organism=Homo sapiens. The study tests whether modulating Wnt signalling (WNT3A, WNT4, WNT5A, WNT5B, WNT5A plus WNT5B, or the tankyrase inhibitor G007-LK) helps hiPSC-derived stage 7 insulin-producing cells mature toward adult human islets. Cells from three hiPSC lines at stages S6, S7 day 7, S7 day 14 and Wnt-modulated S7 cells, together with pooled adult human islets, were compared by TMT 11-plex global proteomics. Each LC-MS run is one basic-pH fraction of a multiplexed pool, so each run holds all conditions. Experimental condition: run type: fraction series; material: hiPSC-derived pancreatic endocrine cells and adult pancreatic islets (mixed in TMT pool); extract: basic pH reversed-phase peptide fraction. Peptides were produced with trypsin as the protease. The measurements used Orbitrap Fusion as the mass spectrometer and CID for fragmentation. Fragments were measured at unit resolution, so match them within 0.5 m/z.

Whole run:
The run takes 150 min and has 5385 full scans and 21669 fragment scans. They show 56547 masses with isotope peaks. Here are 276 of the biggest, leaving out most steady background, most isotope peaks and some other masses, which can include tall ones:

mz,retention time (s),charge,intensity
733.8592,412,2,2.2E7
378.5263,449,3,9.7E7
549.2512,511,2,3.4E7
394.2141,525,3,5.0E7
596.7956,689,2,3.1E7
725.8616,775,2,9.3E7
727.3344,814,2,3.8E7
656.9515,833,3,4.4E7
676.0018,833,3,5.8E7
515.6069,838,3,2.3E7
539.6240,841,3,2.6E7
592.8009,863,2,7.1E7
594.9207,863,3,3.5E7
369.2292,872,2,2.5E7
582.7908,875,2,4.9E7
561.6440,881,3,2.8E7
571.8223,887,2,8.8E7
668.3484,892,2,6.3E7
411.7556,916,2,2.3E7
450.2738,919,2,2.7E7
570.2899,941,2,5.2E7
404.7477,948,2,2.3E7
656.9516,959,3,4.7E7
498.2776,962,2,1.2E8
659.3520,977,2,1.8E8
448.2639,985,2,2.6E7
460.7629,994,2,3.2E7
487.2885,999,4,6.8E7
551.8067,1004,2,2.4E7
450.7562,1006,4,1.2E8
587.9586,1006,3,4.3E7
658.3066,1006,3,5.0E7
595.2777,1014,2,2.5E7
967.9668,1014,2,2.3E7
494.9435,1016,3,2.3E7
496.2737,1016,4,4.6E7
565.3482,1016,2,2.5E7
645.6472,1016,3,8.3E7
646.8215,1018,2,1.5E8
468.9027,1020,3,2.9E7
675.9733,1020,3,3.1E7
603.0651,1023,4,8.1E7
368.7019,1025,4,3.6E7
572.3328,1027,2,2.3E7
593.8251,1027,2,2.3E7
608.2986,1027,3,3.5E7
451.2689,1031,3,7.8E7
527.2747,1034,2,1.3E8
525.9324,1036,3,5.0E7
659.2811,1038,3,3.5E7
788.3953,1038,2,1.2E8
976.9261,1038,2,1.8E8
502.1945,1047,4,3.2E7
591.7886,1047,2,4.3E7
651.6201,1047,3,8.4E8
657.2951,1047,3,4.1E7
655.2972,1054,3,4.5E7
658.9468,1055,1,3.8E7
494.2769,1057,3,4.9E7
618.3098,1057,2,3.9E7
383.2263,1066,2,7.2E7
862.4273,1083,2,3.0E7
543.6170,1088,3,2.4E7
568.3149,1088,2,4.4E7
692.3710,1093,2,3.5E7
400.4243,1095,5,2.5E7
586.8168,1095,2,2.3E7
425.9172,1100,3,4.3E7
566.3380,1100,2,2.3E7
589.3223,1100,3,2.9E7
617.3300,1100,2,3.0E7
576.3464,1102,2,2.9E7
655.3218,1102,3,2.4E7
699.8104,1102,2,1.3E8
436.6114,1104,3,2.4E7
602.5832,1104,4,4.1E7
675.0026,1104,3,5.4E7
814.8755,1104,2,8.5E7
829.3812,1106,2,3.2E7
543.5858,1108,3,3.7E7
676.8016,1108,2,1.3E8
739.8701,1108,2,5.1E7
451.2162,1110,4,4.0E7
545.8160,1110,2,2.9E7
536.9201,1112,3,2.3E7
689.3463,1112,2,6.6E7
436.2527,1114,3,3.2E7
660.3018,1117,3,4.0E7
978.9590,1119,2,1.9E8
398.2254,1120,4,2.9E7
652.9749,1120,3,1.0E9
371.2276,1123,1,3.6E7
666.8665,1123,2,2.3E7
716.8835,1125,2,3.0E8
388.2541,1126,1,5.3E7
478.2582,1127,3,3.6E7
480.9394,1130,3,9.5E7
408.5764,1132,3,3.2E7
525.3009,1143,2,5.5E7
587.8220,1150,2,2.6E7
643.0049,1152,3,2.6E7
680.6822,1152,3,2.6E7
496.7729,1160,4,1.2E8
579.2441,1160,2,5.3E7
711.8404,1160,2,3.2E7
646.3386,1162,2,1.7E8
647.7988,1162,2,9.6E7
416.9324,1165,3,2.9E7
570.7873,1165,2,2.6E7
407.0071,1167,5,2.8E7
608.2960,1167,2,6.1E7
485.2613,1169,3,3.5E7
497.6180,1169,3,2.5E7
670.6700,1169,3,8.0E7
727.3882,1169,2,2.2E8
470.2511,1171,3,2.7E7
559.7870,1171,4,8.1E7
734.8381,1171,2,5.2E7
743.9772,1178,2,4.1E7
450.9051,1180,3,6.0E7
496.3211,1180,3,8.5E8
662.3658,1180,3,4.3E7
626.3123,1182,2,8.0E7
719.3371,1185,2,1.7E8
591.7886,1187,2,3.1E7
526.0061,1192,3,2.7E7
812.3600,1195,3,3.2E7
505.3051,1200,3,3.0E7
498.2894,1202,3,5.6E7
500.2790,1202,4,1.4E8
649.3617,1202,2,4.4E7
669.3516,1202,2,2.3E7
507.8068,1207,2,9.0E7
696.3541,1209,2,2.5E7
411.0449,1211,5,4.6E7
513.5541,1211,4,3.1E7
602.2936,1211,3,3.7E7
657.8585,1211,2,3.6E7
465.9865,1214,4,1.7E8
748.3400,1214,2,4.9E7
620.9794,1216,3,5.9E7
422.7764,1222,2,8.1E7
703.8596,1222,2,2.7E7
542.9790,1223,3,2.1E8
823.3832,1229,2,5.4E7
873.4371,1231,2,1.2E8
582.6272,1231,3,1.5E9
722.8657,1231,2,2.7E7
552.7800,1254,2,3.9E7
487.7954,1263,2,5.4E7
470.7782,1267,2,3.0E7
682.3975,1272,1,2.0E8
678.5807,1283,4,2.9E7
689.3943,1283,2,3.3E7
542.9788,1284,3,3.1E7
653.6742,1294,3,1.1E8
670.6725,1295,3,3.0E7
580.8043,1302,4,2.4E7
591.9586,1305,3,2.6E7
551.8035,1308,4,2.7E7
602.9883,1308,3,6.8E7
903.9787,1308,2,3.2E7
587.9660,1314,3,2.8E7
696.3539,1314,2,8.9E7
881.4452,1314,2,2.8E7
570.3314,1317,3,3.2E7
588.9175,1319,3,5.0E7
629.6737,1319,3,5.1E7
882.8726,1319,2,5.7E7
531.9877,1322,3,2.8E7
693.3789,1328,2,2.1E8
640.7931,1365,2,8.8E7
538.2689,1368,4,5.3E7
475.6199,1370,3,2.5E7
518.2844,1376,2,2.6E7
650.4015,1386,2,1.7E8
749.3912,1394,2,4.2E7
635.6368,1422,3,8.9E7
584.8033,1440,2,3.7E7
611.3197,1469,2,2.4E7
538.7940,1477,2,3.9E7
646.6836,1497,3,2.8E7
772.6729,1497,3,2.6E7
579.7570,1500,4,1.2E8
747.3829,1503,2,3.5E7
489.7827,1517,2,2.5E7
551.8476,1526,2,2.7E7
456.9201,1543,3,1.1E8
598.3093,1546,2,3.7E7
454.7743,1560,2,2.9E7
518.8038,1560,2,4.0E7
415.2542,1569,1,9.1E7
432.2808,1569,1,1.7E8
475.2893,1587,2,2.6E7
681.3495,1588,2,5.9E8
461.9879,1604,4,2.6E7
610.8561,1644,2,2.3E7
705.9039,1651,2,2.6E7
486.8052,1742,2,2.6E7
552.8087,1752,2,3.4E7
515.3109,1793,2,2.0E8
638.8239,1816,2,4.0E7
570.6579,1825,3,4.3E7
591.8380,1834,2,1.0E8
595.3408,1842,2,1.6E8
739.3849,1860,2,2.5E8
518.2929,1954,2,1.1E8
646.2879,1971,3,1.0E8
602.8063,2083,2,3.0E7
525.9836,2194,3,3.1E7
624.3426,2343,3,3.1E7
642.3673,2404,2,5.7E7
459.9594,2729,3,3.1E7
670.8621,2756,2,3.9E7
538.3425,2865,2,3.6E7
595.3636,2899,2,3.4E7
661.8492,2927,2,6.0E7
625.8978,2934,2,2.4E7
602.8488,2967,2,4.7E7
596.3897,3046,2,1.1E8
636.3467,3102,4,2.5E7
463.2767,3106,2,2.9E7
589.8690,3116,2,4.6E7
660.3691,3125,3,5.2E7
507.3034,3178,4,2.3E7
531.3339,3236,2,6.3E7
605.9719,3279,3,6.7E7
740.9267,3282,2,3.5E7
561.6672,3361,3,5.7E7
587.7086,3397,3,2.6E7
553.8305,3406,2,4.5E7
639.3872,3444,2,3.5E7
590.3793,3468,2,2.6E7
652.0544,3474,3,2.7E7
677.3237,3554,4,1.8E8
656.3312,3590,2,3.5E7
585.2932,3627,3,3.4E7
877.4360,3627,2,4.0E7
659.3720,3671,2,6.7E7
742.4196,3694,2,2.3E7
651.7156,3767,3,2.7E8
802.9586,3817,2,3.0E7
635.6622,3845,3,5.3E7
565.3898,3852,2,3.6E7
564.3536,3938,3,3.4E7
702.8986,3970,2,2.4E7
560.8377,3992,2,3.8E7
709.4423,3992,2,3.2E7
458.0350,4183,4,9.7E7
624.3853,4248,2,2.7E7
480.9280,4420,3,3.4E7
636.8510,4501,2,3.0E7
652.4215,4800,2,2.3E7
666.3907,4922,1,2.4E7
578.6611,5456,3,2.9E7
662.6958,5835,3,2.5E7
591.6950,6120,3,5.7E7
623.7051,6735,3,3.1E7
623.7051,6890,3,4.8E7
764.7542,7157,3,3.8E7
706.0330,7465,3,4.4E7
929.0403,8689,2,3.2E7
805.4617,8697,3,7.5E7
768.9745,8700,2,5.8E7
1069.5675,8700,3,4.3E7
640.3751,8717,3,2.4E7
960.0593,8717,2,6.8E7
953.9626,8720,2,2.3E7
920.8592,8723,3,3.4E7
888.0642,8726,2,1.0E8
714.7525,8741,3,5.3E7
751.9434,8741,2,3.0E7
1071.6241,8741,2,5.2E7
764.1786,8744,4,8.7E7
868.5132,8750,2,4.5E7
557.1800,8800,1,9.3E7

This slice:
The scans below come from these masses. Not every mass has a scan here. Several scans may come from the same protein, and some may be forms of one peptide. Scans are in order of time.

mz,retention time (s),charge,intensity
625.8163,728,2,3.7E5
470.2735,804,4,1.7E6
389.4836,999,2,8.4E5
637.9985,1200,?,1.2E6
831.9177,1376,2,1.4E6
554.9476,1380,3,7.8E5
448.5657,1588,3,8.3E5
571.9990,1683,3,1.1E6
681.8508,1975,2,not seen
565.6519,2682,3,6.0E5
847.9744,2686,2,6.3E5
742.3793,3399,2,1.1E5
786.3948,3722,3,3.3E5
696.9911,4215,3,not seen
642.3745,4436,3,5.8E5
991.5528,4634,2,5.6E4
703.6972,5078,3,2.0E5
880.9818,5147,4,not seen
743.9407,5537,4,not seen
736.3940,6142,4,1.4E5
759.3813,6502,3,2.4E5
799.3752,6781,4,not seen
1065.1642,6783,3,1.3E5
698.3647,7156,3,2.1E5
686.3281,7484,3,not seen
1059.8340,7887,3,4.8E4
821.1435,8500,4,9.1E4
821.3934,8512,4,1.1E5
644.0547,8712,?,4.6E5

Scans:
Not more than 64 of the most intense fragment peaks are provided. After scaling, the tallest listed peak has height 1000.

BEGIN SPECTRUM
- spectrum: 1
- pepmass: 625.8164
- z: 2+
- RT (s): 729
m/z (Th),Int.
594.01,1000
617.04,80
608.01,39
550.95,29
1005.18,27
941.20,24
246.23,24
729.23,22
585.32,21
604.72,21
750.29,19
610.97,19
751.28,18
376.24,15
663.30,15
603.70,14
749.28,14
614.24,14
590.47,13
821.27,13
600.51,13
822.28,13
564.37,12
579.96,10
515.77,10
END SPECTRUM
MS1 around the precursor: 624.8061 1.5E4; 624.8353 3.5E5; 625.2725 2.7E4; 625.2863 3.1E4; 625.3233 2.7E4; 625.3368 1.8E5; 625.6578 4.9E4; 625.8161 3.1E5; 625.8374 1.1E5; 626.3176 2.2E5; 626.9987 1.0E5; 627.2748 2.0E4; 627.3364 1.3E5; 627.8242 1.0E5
Putative IDs:
1. [TMT6plex]-ELQEM[Oxidation]EAR	0.90
From: DnaJ homolog subfamily C member 21 (DNAJC21, Q5F1R6)
Fragment assignments:
prec-H2O++ 617.04
y(2) 246.23
b(4) 729.23

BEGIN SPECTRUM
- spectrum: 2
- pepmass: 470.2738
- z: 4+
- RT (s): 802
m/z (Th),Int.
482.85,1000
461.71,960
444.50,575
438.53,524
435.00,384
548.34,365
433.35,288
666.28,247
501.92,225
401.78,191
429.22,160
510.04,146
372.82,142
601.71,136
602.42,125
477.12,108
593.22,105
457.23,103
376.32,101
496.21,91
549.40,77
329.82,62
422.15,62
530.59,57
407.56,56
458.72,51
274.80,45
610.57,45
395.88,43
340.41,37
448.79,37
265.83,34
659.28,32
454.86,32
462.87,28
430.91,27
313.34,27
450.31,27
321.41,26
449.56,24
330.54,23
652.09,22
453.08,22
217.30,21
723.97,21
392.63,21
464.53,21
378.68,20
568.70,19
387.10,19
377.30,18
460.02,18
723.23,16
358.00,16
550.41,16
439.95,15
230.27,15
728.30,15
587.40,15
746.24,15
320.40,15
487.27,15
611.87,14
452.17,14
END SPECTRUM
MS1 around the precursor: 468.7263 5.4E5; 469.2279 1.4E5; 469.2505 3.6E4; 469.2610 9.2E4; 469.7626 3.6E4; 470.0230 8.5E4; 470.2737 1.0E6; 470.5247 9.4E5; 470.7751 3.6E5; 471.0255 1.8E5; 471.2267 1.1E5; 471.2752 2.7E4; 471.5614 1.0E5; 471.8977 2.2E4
Putative IDs:
1. [TMT6plex]-RPRPPNAPSQDGK[TMT6plex]	0.60
2. other	0.40
From: Y-box-binding protein 3 (YBX3, P16989), if the peptide is right
Fragment assignments:
b(11)+++ 482.85
b(10)+++ 444.50
y(3) 548.34
y(2) 433.35
b(10)++ 666.28
b(12)+++ 501.92
b(9)+++ 401.78
b(7)++ 510.04
b(8)+++ 372.82
b(9)++ 601.71
y(7)-H2O++ 457.23
y(1) 376.32
y(3) iso1 549.40
y(6)++ 430.91
y(1) iso1 377.30

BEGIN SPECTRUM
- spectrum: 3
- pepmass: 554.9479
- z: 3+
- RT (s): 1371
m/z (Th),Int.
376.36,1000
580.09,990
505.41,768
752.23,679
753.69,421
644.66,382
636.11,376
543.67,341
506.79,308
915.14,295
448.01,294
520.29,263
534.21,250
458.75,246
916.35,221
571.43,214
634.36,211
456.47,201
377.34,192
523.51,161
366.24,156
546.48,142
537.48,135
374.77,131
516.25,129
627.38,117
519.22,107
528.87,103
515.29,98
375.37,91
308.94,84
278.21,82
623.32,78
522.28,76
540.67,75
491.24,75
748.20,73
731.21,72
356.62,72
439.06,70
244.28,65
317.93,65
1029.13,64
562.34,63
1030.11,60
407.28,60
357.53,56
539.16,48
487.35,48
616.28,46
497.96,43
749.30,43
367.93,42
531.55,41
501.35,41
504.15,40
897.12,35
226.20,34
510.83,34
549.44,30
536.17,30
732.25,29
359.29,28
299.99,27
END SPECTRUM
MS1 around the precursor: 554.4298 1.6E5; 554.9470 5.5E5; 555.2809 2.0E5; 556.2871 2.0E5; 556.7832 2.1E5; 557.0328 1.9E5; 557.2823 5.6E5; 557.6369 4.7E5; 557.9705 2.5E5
Putative IDs:
1. [TMT6plex]-EYTEYNEEK[TMT6plex]	0.99
From: STAM-binding protein (STAMBP, O95630)
Fragment assignments:
y(1) 376.36
b(7)++ 580.09
y(2) 505.41
b(4) 752.23
b(8)++ 644.66
y(7)++ 571.43
y(3) 634.36
y(5)++ 456.47
y(1) iso1 377.34
y(4)++ 374.77
b(6)++ 515.29
b(3) 623.32
b(2) 522.28
y(2)-H2O 487.35
y(3)-H2O 616.28

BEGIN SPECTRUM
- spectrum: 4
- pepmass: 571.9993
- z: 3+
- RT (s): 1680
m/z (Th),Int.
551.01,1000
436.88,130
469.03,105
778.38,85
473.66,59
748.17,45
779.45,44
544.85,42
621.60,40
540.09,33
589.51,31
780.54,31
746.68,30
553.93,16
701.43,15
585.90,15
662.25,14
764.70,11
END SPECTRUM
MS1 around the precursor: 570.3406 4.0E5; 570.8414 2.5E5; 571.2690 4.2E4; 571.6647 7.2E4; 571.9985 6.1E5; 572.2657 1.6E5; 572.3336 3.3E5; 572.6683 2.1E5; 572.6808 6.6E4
Putative IDs:
1. [TMT6plex]-M[Oxidation]K[TMT6plex]SDSFAPK[TMT6plex]	0.90
From: Thyroid hormone receptor-associated protein 3 (THRAP3, Q9Y2W1)
Fragment assignments:
b(4)++ 469.03
y(2) 473.66
b(7)++ 621.60

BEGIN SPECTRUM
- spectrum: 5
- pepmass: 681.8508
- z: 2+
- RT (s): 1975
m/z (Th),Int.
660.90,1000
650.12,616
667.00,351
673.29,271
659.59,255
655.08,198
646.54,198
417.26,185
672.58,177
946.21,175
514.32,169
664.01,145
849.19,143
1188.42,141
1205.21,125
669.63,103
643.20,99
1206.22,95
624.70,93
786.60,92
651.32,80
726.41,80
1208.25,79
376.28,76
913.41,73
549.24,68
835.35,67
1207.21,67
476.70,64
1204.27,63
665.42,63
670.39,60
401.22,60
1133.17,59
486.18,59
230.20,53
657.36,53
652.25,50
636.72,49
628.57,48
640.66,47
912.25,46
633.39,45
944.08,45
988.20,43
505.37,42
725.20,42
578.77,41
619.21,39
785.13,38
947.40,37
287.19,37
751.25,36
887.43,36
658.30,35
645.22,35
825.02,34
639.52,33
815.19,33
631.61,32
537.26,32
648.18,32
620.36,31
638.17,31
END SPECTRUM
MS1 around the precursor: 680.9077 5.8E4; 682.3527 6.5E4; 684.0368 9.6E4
Putative IDs: not identified

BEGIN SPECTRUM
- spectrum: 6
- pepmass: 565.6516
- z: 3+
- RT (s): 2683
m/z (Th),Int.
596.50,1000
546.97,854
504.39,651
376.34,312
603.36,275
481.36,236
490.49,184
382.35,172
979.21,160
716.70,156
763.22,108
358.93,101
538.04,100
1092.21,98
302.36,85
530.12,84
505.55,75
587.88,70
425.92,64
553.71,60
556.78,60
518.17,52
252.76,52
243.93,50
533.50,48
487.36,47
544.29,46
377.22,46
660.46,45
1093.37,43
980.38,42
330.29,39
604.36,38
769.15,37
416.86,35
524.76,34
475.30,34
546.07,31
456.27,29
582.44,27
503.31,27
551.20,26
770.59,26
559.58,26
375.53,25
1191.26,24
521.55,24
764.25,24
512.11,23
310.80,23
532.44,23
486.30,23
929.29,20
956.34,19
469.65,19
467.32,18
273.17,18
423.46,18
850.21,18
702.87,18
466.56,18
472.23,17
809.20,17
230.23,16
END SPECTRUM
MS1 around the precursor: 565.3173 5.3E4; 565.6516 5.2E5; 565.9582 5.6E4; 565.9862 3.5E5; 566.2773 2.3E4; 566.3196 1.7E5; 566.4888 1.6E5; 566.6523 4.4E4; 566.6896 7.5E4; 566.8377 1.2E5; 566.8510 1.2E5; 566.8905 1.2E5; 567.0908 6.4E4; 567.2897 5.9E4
Putative IDs:
1. [Acetyl]-TM[Oxidation]DK[TMT6plex]SELVQK[TMT6plex]	0.99
From: 14-3-3 protein beta/alpha (YWHAB, P31946)
Fragment assignments:
b(8)++ 596.50
b(7)++ 546.97
y(2) 504.39
y(1) 376.34
y(3) 603.36
b(6)-H2O++ 481.36
b(6)++ 490.49
b(4)++ 382.35
b(6) 979.21
y(4) 716.70
b(4) 763.22
y(4)++ 358.93
b(7) 1092.21
y(3)++ 302.36
y(2) iso1 505.55
b(5)++ 425.92
y(2)++ 252.76
y(2)-NH3 487.36
y(1) iso1 377.22
b(9)++ 660.46
b(7) iso1 1093.37
b(6) iso1 980.38
y(3) iso1 604.36
b(4) iso1 764.25
y(2)-H2O 486.30

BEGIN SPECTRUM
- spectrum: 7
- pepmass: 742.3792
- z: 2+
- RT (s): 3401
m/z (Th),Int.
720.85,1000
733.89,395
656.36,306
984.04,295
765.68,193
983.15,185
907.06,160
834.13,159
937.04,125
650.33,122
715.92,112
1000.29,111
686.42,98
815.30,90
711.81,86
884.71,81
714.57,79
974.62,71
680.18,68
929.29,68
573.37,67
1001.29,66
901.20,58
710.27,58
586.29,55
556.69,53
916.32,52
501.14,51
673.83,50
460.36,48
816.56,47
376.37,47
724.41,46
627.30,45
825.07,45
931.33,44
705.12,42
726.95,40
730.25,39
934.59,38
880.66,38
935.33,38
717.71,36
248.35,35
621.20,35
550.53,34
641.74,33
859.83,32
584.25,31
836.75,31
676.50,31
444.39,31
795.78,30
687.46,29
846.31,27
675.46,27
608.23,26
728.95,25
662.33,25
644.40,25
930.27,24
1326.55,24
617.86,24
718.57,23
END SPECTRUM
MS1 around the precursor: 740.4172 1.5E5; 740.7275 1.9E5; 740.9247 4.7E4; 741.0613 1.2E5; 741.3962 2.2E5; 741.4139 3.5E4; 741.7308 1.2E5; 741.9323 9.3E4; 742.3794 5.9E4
Putative IDs: not identified

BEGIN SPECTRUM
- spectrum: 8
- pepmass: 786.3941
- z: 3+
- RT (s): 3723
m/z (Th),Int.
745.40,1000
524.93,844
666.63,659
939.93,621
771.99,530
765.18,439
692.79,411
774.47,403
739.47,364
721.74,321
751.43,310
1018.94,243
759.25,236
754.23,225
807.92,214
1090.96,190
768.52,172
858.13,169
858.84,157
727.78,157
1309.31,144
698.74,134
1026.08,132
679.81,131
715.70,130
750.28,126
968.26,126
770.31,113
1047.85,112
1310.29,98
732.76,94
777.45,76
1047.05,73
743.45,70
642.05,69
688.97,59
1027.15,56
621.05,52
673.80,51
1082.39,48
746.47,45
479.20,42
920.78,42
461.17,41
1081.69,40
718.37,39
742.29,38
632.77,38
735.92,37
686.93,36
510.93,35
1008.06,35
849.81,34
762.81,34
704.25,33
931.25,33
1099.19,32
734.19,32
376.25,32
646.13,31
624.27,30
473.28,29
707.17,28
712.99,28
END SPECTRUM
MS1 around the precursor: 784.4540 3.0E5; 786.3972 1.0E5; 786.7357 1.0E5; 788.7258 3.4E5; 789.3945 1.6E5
Putative IDs:
1. [TMT6plex]-ASESSK[TMT6plex]PWPDATYGTGSAS	0.99
From: Thyroid hormone receptor-associated protein 3 (THRAP3, Q9Y2W1)
Fragment assignments:
b(6)++ 524.93
b(8)++ 666.63
b(13)++ 939.93
b(15)++ 1018.94
b(11)++ 807.92
b(17)++ 1090.96
b(12)++ 858.84
b(14)++ 968.26
b(16)++ 1047.85
y(8) 743.45
y(6) 479.20
y(6)-H2O 461.17
y(7)-H2O 624.27

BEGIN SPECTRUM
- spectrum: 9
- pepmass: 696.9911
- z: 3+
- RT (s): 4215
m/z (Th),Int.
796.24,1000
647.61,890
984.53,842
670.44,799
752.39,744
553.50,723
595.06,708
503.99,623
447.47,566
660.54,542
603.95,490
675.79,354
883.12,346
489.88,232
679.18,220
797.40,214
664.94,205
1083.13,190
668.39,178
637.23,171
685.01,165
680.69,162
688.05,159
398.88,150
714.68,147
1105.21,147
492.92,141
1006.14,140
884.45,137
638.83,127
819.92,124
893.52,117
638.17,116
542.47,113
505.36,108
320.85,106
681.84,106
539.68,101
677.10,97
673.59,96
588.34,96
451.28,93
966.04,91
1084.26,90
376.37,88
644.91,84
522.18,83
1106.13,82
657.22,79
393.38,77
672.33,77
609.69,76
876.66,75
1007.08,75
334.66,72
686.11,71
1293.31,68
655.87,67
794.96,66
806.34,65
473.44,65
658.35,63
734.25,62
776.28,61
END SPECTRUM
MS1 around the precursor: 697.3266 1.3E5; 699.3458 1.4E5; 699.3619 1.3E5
Putative IDs:
1. [TMT6plex]-AM[Oxidation]GYQPLVTMDDAM[Oxidation]ER	0.99
From: Sterol-4-alpha-carboxylate 3-dehydrogenase, decarboxylating (NSDHL, Q15738)
Fragment assignments:
b(5) 796.24
y(11)++ 647.61
y(8) 984.53
y(6) 752.39
b(8)++ 553.50
b(9)-H2O++ 595.06
b(10)-H2O++ 660.54
b(9)++ 603.95
y(7) 883.12
b(5) iso1 797.40
b(4) 668.39
y(5) 637.23
b(5)++ 398.88
y(8)++ 492.92
b(14)-H2O++ 884.45
b(13)++ 819.92
b(14)++ or b(6) 893.52
y(9)++ 542.47
b(3) 505.36
y(3) 451.28
y(4) 522.18
b(4)++ 334.66
y(11) 1293.31
y(6)-H2O 734.25

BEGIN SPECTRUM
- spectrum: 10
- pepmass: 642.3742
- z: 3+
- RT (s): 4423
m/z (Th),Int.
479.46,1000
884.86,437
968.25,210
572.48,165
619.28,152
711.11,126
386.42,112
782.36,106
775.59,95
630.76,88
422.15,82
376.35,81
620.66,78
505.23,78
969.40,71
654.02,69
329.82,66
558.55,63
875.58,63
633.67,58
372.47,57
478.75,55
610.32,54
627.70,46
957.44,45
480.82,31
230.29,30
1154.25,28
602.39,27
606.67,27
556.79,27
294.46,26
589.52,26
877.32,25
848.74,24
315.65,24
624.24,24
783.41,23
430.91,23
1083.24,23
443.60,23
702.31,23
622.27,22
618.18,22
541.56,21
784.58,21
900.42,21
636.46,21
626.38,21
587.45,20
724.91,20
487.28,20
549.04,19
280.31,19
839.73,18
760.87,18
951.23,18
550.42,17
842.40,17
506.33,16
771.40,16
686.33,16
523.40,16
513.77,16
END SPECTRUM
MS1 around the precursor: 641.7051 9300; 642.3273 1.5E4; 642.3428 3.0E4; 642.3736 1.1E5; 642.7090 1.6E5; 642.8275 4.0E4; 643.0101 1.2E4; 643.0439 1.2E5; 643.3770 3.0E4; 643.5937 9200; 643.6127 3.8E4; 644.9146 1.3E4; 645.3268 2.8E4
Putative IDs:
1. [TMT6plex]-K[TMT6plex]AIADWYNEK[TMT6plex]	0.99
From: RNA-binding protein RO60 (RO60, P10155)
Fragment assignments:
b(5)++ 479.46
y(5) 968.25
b(6)++ 572.48
y(3) 619.28
b(8)++ 711.11
b(3)++ 386.42
y(4) 782.36
b(9)++ 775.59
b(4)++ 422.15
y(1) 376.35
y(2) 505.23
y(5) iso1 969.40
b(7)++ 654.02
b(2)++ 329.82
b(5) 957.44
y(4) iso1 783.41
b(1) 587.45
y(2) iso1 506.33

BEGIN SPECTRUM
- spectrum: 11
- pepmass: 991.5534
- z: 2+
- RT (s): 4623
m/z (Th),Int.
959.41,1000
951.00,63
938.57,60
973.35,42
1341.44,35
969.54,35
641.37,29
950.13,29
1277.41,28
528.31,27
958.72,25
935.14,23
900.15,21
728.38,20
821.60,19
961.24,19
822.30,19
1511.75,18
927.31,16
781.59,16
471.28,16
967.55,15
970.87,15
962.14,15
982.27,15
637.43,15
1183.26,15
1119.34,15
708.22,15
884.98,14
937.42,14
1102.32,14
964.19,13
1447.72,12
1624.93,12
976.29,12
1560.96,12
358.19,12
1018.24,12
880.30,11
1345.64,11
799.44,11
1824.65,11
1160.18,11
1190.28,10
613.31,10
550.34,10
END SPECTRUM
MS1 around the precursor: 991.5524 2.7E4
Putative IDs:
1. [TMT6plex]-QLGISATM[Oxidation]LNASSSK[TMT6plex]	0.90
From: ATP-dependent DNA helicase Q1 (RECQL, P46063)
Fragment assignments:
b(4) 641.37
b(3) 528.31
b(5) 728.38
b(11) 1345.64

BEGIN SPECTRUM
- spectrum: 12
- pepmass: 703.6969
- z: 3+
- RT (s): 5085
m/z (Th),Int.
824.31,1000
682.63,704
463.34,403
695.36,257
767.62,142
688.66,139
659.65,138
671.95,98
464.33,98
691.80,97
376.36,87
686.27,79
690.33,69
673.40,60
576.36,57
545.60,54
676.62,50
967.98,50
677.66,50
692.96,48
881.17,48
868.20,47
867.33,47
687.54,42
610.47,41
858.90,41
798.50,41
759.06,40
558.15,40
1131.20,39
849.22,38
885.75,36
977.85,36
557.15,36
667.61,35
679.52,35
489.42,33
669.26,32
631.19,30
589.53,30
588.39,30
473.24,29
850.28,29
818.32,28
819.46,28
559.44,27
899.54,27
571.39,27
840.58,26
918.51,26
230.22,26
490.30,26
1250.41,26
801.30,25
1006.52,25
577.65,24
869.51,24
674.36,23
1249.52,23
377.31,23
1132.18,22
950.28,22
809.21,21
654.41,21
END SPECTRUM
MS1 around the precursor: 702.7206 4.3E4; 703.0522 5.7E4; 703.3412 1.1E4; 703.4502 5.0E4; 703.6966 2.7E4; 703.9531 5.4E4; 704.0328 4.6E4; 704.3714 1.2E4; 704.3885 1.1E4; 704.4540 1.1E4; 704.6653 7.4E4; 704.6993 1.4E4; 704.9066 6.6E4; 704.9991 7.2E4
Putative IDs:
1. [TMT6plex]-LYEM[Oxidation]VSYC[Carbamidomethyl]QNISK[TMT6plex]	0.99
From: ATP-dependent DNA helicase Q1 (RECQL, P46063)
Fragment assignments:
b(11)++ 824.31
y(2) 463.34
b(10)++ 767.62
y(2) iso1 464.33
y(1) 376.36
y(4) 690.33
y(4)-NH3 673.40
y(3) 576.36
y(7)++ 571.39
y(4)-NH3 iso1 674.36
y(1) iso1 377.31

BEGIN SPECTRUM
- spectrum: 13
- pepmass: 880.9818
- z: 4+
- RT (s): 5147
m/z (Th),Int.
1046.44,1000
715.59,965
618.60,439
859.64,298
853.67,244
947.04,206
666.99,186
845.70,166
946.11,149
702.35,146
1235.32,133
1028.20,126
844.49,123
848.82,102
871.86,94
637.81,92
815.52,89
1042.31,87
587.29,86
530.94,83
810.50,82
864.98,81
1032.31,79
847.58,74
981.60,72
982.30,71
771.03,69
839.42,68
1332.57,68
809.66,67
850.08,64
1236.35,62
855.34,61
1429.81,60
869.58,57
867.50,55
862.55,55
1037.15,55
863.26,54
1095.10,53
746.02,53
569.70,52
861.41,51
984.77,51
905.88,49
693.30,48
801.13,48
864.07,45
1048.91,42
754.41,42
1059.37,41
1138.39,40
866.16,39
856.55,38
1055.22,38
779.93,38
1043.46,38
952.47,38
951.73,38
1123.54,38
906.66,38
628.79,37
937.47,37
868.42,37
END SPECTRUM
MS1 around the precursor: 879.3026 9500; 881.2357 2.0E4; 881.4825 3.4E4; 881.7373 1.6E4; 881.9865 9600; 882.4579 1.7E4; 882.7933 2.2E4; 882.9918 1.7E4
Putative IDs:
1. [TMT6plex]-SK[TMT6plex]GSLEITESQSADAEPPPPPK[TMT6plex]PDLSR	0.99
From: Palmitoyltransferase ZDHHC5 (ZDHHC5, Q9C0B5)
Fragment assignments:
b(16)++ 1046.44
y(11)++ 715.59
y(9)++ 618.60
b(12)++ 853.67
y(10)++ 666.99
b(9)++ 702.35
b(8)++ 637.81
y(13)++ 815.52
y(5) 587.29
b(6)++ 530.94
y(11) 1429.81
b(17)++ 1095.10

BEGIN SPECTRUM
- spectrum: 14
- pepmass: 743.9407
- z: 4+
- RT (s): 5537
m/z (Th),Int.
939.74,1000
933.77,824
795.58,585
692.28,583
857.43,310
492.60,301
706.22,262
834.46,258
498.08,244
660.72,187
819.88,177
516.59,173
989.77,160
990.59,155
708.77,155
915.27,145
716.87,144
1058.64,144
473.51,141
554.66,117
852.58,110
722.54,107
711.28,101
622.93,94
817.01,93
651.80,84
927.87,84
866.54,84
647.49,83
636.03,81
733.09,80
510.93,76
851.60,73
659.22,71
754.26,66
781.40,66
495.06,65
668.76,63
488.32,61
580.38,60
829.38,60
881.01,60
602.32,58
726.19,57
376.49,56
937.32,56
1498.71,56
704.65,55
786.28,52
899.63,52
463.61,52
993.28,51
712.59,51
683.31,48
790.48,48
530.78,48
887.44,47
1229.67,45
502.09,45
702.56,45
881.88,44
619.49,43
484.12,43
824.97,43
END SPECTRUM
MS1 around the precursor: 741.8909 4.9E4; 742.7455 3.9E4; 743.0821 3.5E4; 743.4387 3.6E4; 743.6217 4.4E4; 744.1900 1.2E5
Putative IDs:
1. [TMT6plex]-TGQPMIHIYLDK[TMT6plex]ETGK[TMT6plex]PK[TMT6plex]	0.99
From: RNA-binding protein EWS (EWSR1, Q01844)
Fragment assignments:
y(10)++ 933.77
y(8)++ 795.58
b(10)++ 692.28
b(6) 857.43
y(12)+++ 706.22
b(16)+++ 834.46
b(7)++ 498.08
y(11)+++ 660.72
b(3) 516.59
y(12)++ 1058.64
y(2) 473.51
b(8)++ 554.66
y(10)+++ 622.93
b(9)++ 636.03
y(5)++ 495.06
a(3) 488.32
y(1) 376.49
b(13)++ 993.28
y(15)++ 1229.67

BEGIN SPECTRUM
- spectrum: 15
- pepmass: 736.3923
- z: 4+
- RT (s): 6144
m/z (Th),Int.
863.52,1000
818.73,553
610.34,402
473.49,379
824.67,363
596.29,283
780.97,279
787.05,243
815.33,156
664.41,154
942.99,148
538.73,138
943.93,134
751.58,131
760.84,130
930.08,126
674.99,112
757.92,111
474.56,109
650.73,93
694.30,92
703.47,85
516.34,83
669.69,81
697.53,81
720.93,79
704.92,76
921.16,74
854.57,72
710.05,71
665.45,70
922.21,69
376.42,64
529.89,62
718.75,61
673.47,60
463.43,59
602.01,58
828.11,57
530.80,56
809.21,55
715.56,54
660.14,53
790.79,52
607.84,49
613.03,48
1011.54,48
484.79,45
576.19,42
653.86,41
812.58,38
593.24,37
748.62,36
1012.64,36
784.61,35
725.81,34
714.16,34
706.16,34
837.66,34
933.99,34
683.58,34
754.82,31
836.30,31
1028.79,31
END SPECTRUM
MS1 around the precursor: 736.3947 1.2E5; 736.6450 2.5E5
Putative IDs:
1. [TMT6plex]-TYGLPC[Carbamidomethyl]HC[Carbamidomethyl]PFK[TMT6plex]EGTYSLPK[TMT6plex]	0.98
From: Ganglioside GM2 activator (GM2A, P17900)
Fragment assignments:
y(2) 473.49
b(4) 664.41
y(12)++ 942.99
y(13)+++ 674.99
y(2) iso1 474.56
b(12)+++ 650.73
b(13)+++ 669.69
b(4) iso1 665.45
y(1) 376.42
y(4) 673.47
y(13)++ 1011.54

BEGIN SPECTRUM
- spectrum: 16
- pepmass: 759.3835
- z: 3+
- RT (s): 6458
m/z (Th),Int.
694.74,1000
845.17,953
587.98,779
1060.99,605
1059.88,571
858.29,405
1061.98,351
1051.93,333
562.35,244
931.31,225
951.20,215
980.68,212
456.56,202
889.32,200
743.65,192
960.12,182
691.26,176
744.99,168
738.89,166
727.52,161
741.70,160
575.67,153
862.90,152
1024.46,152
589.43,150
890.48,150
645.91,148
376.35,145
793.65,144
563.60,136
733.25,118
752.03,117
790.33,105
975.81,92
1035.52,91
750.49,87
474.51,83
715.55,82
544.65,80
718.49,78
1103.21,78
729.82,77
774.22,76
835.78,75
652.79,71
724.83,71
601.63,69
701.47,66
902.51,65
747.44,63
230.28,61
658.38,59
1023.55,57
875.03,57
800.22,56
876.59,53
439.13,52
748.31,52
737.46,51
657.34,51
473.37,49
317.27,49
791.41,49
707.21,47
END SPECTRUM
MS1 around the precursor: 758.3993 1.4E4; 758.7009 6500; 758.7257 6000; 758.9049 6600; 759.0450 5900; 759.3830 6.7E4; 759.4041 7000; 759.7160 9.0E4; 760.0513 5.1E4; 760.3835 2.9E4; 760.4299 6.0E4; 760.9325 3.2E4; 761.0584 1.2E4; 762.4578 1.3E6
Putative IDs:
1. [TMT6plex]-SVGDGETVEFDVVEGEK[TMT6plex] and a sodium ion in place of a proton (+21.982 Da), position not fixed by the fragments	0.90
From: Y-box-binding protein 3 (YBX3, P16989) (or a close relative)
Fragment assignments:
b(11)++ 694.74
y(13)++ 845.17
b(4) 587.98
b(14)++ 858.29
y(3) 562.35
y(15)++ 931.31
b(16)++ 951.20
y(16)++ 980.68
y(6) 889.32
b(12)++ 743.65
y(4) 691.26
y(1) 376.35
b(13)++ 793.65
y(11)++ 752.03
y(5) 790.33
b(6) 774.22
y(13)-H2O++ 835.78
y(10)++ 701.47
y(14)++ 902.51
b(1) 317.27
y(5) iso1 791.41

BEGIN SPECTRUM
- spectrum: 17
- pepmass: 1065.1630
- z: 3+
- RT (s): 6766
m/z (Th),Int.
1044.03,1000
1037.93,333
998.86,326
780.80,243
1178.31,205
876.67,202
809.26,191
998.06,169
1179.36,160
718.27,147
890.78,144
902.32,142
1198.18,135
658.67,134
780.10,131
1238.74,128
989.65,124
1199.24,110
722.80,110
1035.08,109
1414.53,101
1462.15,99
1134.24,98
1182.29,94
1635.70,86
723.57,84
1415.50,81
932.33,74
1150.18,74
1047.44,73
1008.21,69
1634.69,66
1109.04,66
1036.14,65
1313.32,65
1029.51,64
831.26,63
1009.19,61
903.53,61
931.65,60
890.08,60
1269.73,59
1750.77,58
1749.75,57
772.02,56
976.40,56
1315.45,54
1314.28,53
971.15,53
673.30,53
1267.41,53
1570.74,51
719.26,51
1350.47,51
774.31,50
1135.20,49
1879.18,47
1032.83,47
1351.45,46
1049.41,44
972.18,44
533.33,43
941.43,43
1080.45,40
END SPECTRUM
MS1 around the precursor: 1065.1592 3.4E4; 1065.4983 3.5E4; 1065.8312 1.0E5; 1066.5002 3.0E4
Putative IDs:
1. [TMT6plex]-TTQLTQYLHEDGYTDYGM[Oxidation]IGC[Carbamidomethyl]TQPR	0.99
From: Pre-mRNA-splicing factor ATP-dependent RNA helicase PRP16 (DHX38, Q92620)
Fragment assignments:
b(15)++ 998.86
b(8) 1178.31
b(8) iso1 1179.36
y(6) 718.27
b(13)++ 890.78
b(6) 902.32
y(10) 1198.18
b(9)++ 658.67
b(11)++ or y(13)-H2O++ 780.10
b(19)++ 1238.74
b(15)-H2O++ or b(15)-NH3++ 989.65
y(10) iso1 1199.24
b(10)++ 722.80
y(9) 1035.08
y(12) 1414.53
b(23)++ 1462.15
b(18)++ 1182.29
y(12) iso1 1415.50
b(7)-H2O 1047.44
y(17)++ 1008.21
y(9) iso1 1036.14
y(11) 1313.32
y(7) 831.26
b(9) 1315.45
y(11) iso1 1314.28
b(4) 673.30
y(6) iso1 719.26
b(5) 774.31

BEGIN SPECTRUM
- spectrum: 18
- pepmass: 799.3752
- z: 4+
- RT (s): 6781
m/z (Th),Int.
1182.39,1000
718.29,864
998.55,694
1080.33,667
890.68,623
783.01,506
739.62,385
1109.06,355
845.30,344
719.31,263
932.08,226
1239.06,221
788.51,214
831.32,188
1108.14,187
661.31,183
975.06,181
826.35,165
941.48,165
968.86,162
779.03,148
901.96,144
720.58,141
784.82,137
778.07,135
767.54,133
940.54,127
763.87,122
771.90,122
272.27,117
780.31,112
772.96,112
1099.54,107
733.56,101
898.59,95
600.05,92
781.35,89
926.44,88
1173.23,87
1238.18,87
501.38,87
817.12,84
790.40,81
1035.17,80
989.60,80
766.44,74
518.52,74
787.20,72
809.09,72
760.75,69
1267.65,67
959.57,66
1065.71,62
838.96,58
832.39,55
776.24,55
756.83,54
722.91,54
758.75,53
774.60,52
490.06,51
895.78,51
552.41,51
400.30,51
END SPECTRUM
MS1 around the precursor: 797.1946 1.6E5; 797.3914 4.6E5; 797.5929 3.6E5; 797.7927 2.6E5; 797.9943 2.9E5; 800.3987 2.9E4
Putative IDs:
1. [TMT6plex]-TTQLTQYLHEDGYTDYGM[Oxidation]IGC[Carbamidomethyl]TQPR as its M+1 isotope	0.98
From: Pre-mRNA-splicing factor ATP-dependent RNA helicase PRP16 (DHX38, Q92620)
Fragment assignments:
b(18)++ 1182.39
y(6) 718.29
b(15)++ 998.55
b(16)++ 1080.33
b(13)++ 890.68
y(6) iso1 719.31
b(14)-H2O++ 932.08
b(19)++ 1239.06
y(7) 831.32
y(5) 661.31
y(2) 272.27
b(11)++ or y(13)-H2O++ 780.31
b(17)-H2O++ 1099.54
y(10)++ 600.05
b(18)-H2O++ 1173.23
y(4) 501.38
b(15)-H2O++ 989.60
y(9)++ 518.52
b(7) 1065.71
y(7) iso1 832.39
b(10)++ 722.91
b(5) 774.60
y(3) 400.30

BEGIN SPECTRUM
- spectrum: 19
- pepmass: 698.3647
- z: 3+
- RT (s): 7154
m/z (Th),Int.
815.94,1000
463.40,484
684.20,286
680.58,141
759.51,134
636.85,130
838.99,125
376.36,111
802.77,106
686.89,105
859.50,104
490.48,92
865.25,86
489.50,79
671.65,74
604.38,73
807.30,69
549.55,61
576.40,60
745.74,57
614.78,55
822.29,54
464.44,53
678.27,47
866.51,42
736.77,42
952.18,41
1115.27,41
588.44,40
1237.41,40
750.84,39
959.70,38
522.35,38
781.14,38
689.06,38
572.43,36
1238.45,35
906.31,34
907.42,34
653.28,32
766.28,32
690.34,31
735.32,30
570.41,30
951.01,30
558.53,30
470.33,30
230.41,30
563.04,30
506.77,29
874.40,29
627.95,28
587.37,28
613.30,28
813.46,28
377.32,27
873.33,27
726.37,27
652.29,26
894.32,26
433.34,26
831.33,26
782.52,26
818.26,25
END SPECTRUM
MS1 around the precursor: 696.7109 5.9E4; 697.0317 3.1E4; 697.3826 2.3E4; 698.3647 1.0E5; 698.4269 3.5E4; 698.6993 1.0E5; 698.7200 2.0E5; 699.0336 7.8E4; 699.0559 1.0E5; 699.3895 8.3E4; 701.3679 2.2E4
Relative to scan 12, the neutral mass is about 16.00 Da lighter. Shared peaks include that scan's y(1), y(2), y(3) and y(4). Moved by the same mass, divided by the ion's charge: scan 12's b(10)++ to 759.51, b(11)++ to 815.94.
Putative IDs:
1. [TMT6plex]-LYEMVSYC[Carbamidomethyl]QNISK[TMT6plex]	0.99
From: ATP-dependent DNA helicase Q1 (RECQL, P46063)
Fragment assignments:
b(11)++ 815.94
y(2) 463.40
b(10)++ 759.51
y(1) 376.36
b(12)++ 859.50
b(5) 865.25
y(3) 576.40
y(2) iso1 464.44
y(4) 690.34
y(1) iso1 377.32

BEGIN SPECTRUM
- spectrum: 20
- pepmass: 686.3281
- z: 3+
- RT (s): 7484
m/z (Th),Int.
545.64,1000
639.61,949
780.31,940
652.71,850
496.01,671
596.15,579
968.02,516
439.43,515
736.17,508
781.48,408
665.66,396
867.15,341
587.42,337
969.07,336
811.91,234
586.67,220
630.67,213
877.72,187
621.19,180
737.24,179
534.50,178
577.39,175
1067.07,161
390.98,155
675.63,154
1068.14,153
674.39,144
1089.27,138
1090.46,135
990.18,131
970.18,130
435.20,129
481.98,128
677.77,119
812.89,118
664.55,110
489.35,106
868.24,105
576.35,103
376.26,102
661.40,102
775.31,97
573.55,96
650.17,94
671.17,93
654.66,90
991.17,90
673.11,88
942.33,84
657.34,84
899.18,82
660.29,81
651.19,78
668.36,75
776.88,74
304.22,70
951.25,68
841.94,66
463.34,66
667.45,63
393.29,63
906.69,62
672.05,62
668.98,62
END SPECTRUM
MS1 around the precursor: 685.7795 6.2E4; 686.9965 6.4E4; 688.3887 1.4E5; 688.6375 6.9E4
Putative IDs:
1. [TMT6plex]-AMGYQPLVTMDDAMER	0.99
From: Sterol-4-alpha-carboxylate 3-dehydrogenase, decarboxylating (NSDHL, Q15738)
Fragment assignments:
b(8)++ 545.64
y(11)++ 639.61
b(5) 780.31
b(9)++ 596.15
y(6) 736.17
b(5) iso1 781.48
y(7) 867.15
b(13)++ 811.91
y(5) 621.19
y(6) iso1 737.24
y(9)++ 534.50
y(3) 435.20
b(3) 489.35
y(7) iso1 868.24
b(10)++ 661.40
b(15)++ 942.33
y(2) 304.22
y(8)-NH3 951.25

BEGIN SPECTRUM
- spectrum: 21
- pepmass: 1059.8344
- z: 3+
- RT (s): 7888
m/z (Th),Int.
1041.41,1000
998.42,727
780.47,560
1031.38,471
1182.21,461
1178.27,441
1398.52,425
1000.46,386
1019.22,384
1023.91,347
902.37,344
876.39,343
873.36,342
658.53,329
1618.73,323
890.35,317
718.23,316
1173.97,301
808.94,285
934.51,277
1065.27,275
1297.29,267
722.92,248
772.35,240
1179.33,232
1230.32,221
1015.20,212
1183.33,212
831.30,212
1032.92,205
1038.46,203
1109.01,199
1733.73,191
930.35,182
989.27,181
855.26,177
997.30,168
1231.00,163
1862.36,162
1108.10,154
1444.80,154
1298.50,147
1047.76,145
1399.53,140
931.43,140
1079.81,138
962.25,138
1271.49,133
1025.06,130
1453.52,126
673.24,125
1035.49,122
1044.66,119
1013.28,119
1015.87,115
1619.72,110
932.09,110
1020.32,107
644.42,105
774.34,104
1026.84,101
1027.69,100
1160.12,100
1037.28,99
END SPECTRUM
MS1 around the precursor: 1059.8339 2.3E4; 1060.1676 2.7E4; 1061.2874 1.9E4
Relative to scan 17, this peptide measures about 15.99 Da lighter. Shared peaks include that scan's b(6), b(8), b(9)++, b(10)++, b(13)++, b(15)++, y(6) and y(7). Shifted by that mass, divided by the ion's charge: that scan's b(18)++ to 1173.97, b(19)++ to 1230.32, y(9) to 1019.22, y(10) to 1182.21, y(11) to 1297.29.
Putative IDs:
1. [TMT6plex]-TTQLTQYLHEDGYTDYGMIGC[Carbamidomethyl]TQPR	0.99
From: Pre-mRNA-splicing factor ATP-dependent RNA helicase PRP16 (DHX38, Q92620)
Fragment assignments:
b(15)++ 998.42
b(11)++ 780.47
y(10) 1182.21
b(8) 1178.27
y(12) 1398.52
y(17)++ 1000.46
y(9) 1019.22
b(6) 902.37
y(22)+++ 873.36
b(9)++ 658.53
b(13)++ 890.35
y(6) 718.23
b(18)++ 1173.97
b(12)++ 808.94
b(7) 1065.27
y(11) 1297.29
b(10)++ 722.92
y(13)-H2O++ 772.35
b(8) iso1 1179.33
b(19)++ 1230.32
y(10) iso1 1183.33
y(7) 831.30
b(15)-H2O++ 989.27
y(16) 1862.36
b(17)++ 1108.10
y(12) iso1 1399.53
b(16)++ 1079.81
y(8) 962.25
b(23)++ 1453.52
b(4) 673.24
y(9) iso1 1020.32
b(5) 774.34

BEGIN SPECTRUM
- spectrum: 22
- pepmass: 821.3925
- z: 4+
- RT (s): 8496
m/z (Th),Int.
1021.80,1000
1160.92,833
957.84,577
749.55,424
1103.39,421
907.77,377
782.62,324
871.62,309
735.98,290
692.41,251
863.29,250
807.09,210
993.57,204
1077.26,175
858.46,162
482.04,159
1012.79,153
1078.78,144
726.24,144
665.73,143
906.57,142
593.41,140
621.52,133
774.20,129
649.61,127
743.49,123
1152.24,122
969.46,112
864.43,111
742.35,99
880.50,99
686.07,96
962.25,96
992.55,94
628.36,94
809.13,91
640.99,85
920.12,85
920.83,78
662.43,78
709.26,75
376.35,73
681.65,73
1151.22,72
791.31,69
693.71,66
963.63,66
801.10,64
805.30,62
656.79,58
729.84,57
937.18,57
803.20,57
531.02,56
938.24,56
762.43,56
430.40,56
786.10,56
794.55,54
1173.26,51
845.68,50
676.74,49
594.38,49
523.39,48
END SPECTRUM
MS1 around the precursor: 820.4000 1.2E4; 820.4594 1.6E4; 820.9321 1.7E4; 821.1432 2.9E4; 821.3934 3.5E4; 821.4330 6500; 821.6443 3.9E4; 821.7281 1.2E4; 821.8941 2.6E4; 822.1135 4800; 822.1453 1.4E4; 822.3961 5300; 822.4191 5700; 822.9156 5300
Putative IDs:
1. [TMT6plex]-SIYVGNVDYGATAEELEAHFHGC[Carbamidomethyl]GSVNR as its M+1 isotope	0.40
2. [TMT6plex]-SIYVGN[Deamidated]VDYGATAEELEAHFHGC[Carbamidomethyl]GSVNR	0.25
3. other	0.35
The extra dalton could be deamidation or an isotope peak.
From: Polyadenylate-binding protein 2 (PABPN1, Q86U42) (or a close relative), if the peptide is right
Fragment assignments, taking the likeliest candidate:
y(19)++ 1021.80
y(21)++ 1160.92
y(17)++ 957.84
b(5) or y(7) 749.55
y(20)++ 1103.39
y(15)++ 871.62
y(6) or b(4) 692.41
y(14)++ 807.09
b(3) 593.41
y(11)++ 621.52
y(21)+++ 774.20
y(13)++ 742.35
y(12)++ 686.07
b(2) 430.40
b(3) iso1 594.38

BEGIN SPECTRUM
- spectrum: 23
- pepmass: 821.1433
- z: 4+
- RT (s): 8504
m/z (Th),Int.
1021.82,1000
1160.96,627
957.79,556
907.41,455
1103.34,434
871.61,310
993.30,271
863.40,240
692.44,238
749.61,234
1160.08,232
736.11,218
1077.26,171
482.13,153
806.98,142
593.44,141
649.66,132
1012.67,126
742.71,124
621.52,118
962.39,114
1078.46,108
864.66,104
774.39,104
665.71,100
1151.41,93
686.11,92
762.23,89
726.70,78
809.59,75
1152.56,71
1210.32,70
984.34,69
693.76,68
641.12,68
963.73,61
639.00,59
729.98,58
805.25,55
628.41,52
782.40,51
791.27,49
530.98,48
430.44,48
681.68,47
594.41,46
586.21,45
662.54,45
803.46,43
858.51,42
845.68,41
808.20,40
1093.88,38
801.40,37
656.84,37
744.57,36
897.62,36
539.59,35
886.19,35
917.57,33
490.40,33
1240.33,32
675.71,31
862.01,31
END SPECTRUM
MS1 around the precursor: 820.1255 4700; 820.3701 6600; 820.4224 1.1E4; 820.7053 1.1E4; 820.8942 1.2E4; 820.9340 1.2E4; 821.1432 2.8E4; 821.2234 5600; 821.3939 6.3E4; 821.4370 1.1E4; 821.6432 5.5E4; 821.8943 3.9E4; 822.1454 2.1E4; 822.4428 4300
Putative IDs:
1. [TMT6plex]-SIYVGNVDYGATAEELEAHFHGC[Carbamidomethyl]GSVNR	0.99
From: Polyadenylate-binding protein 2 (PABPN1, Q86U42) (or a close relative)
Fragment assignments:
y(19)++ 1021.82
y(21)++ 1160.96
y(17)++ 957.79
y(20)++ 1103.34
y(15)++ 871.61
y(18)++ 993.30
b(6) 863.40
y(6) or b(4) 692.44
b(5) or y(7) 749.61
y(14)++ 806.98
b(3) 593.44
b(10)++ 649.66
y(13)++ 742.71
y(11)++ 621.52
b(7) 962.39
y(21)+++ 774.39
y(12)++ 686.11
y(22)++ 1210.32
b(2) 430.44
b(3) iso1 594.41

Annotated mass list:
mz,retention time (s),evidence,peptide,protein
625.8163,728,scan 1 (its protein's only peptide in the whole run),[TMT6plex]-ELQEM[Oxidation]EAR,DNAJC21 (rests on one peptide)
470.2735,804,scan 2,[TMT6plex]-RPRPPNAPSQDGK[TMT6plex] (uncertain),"YBX3, if the peptide is right"
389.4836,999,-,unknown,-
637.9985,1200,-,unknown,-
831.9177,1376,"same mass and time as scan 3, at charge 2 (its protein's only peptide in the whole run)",[TMT6plex]-EYTEYNEEK[TMT6plex],STAMBP (rests on one peptide)
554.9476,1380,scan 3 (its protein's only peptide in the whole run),[TMT6plex]-EYTEYNEEK[TMT6plex],STAMBP (rests on one peptide)
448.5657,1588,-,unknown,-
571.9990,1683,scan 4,[TMT6plex]-M[Oxidation]K[TMT6plex]SDSFAPK[TMT6plex],THRAP3
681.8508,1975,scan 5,unknown,-
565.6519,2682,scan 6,[Acetyl]-TM[Oxidation]DK[TMT6plex]SELVQK[TMT6plex],YWHAB
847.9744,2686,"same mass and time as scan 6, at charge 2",[Acetyl]-TM[Oxidation]DK[TMT6plex]SELVQK[TMT6plex],YWHAB
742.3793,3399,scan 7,unknown,-
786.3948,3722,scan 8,[TMT6plex]-ASESSK[TMT6plex]PWPDATYGTGSAS,THRAP3
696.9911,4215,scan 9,[TMT6plex]-AM[Oxidation]GYQPLVTMDDAM[Oxidation]ER,NSDHL
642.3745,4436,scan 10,[TMT6plex]-K[TMT6plex]AIADWYNEK[TMT6plex],RO60
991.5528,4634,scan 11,[TMT6plex]-QLGISATM[Oxidation]LNASSSK[TMT6plex],RECQL
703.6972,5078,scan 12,[TMT6plex]-LYEM[Oxidation]VSYC[Carbamidomethyl]QNISK[TMT6plex],RECQL
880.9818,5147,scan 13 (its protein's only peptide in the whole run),[TMT6plex]-SK[TMT6plex]GSLEITESQSADAEPPPPPK[TMT6plex]PDLSR,ZDHHC5 (rests on one peptide)
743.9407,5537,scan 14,[TMT6plex]-TGQPMIHIYLDK[TMT6plex]ETGK[TMT6plex]PK[TMT6plex],EWSR1
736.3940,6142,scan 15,[TMT6plex]-TYGLPC[Carbamidomethyl]HC[Carbamidomethyl]PFK[TMT6plex]EGTYSLPK[TMT6plex],GM2A
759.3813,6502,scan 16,[TMT6plex]-SVGDGETVEFDVVEGEK[TMT6plex] with a sodium ion in place of a proton (+21.982 Da) (unlocalised),YBX3 (or a close relative)
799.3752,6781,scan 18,[TMT6plex]-TTQLTQYLHEDGYTDYGM[Oxidation]IGC[Carbamidomethyl]TQPR as its M+1 isotope,DHX38
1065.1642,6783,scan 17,[TMT6plex]-TTQLTQYLHEDGYTDYGM[Oxidation]IGC[Carbamidomethyl]TQPR,DHX38
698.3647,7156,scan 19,[TMT6plex]-LYEMVSYC[Carbamidomethyl]QNISK[TMT6plex],RECQL
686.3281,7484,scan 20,[TMT6plex]-AMGYQPLVTMDDAMER,NSDHL
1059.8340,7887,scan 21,[TMT6plex]-TTQLTQYLHEDGYTDYGMIGC[Carbamidomethyl]TQPR,DHX38
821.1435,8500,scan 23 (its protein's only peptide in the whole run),[TMT6plex]-SIYVGNVDYGATAEELEAHFHGC[Carbamidomethyl]GSVNR,PABPN1 (or a close relative) (rests on one peptide)
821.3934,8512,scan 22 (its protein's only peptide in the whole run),[TMT6plex]-SIYVGNVDYGATAEELEAHFHGC[Carbamidomethyl]GSVNR as its M+1 isotope (only a guess),"PABPN1 (or a close relative), if the peptide is right (rests on one peptide)"
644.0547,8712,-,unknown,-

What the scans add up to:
- Scans 4 and 8: 2 peptides of Thyroid hormone receptor-associated protein 3 (THRAP3, Q9Y2W1). These scans cover residues 216-234 and 388-396 of its 955 residues.
- Scans 11, 12 and 19: 2 peptides of ATP-dependent DNA helicase Q1 (RECQL, P46063). These scans cover residues 153-167 and 440-452 of its 649 residues.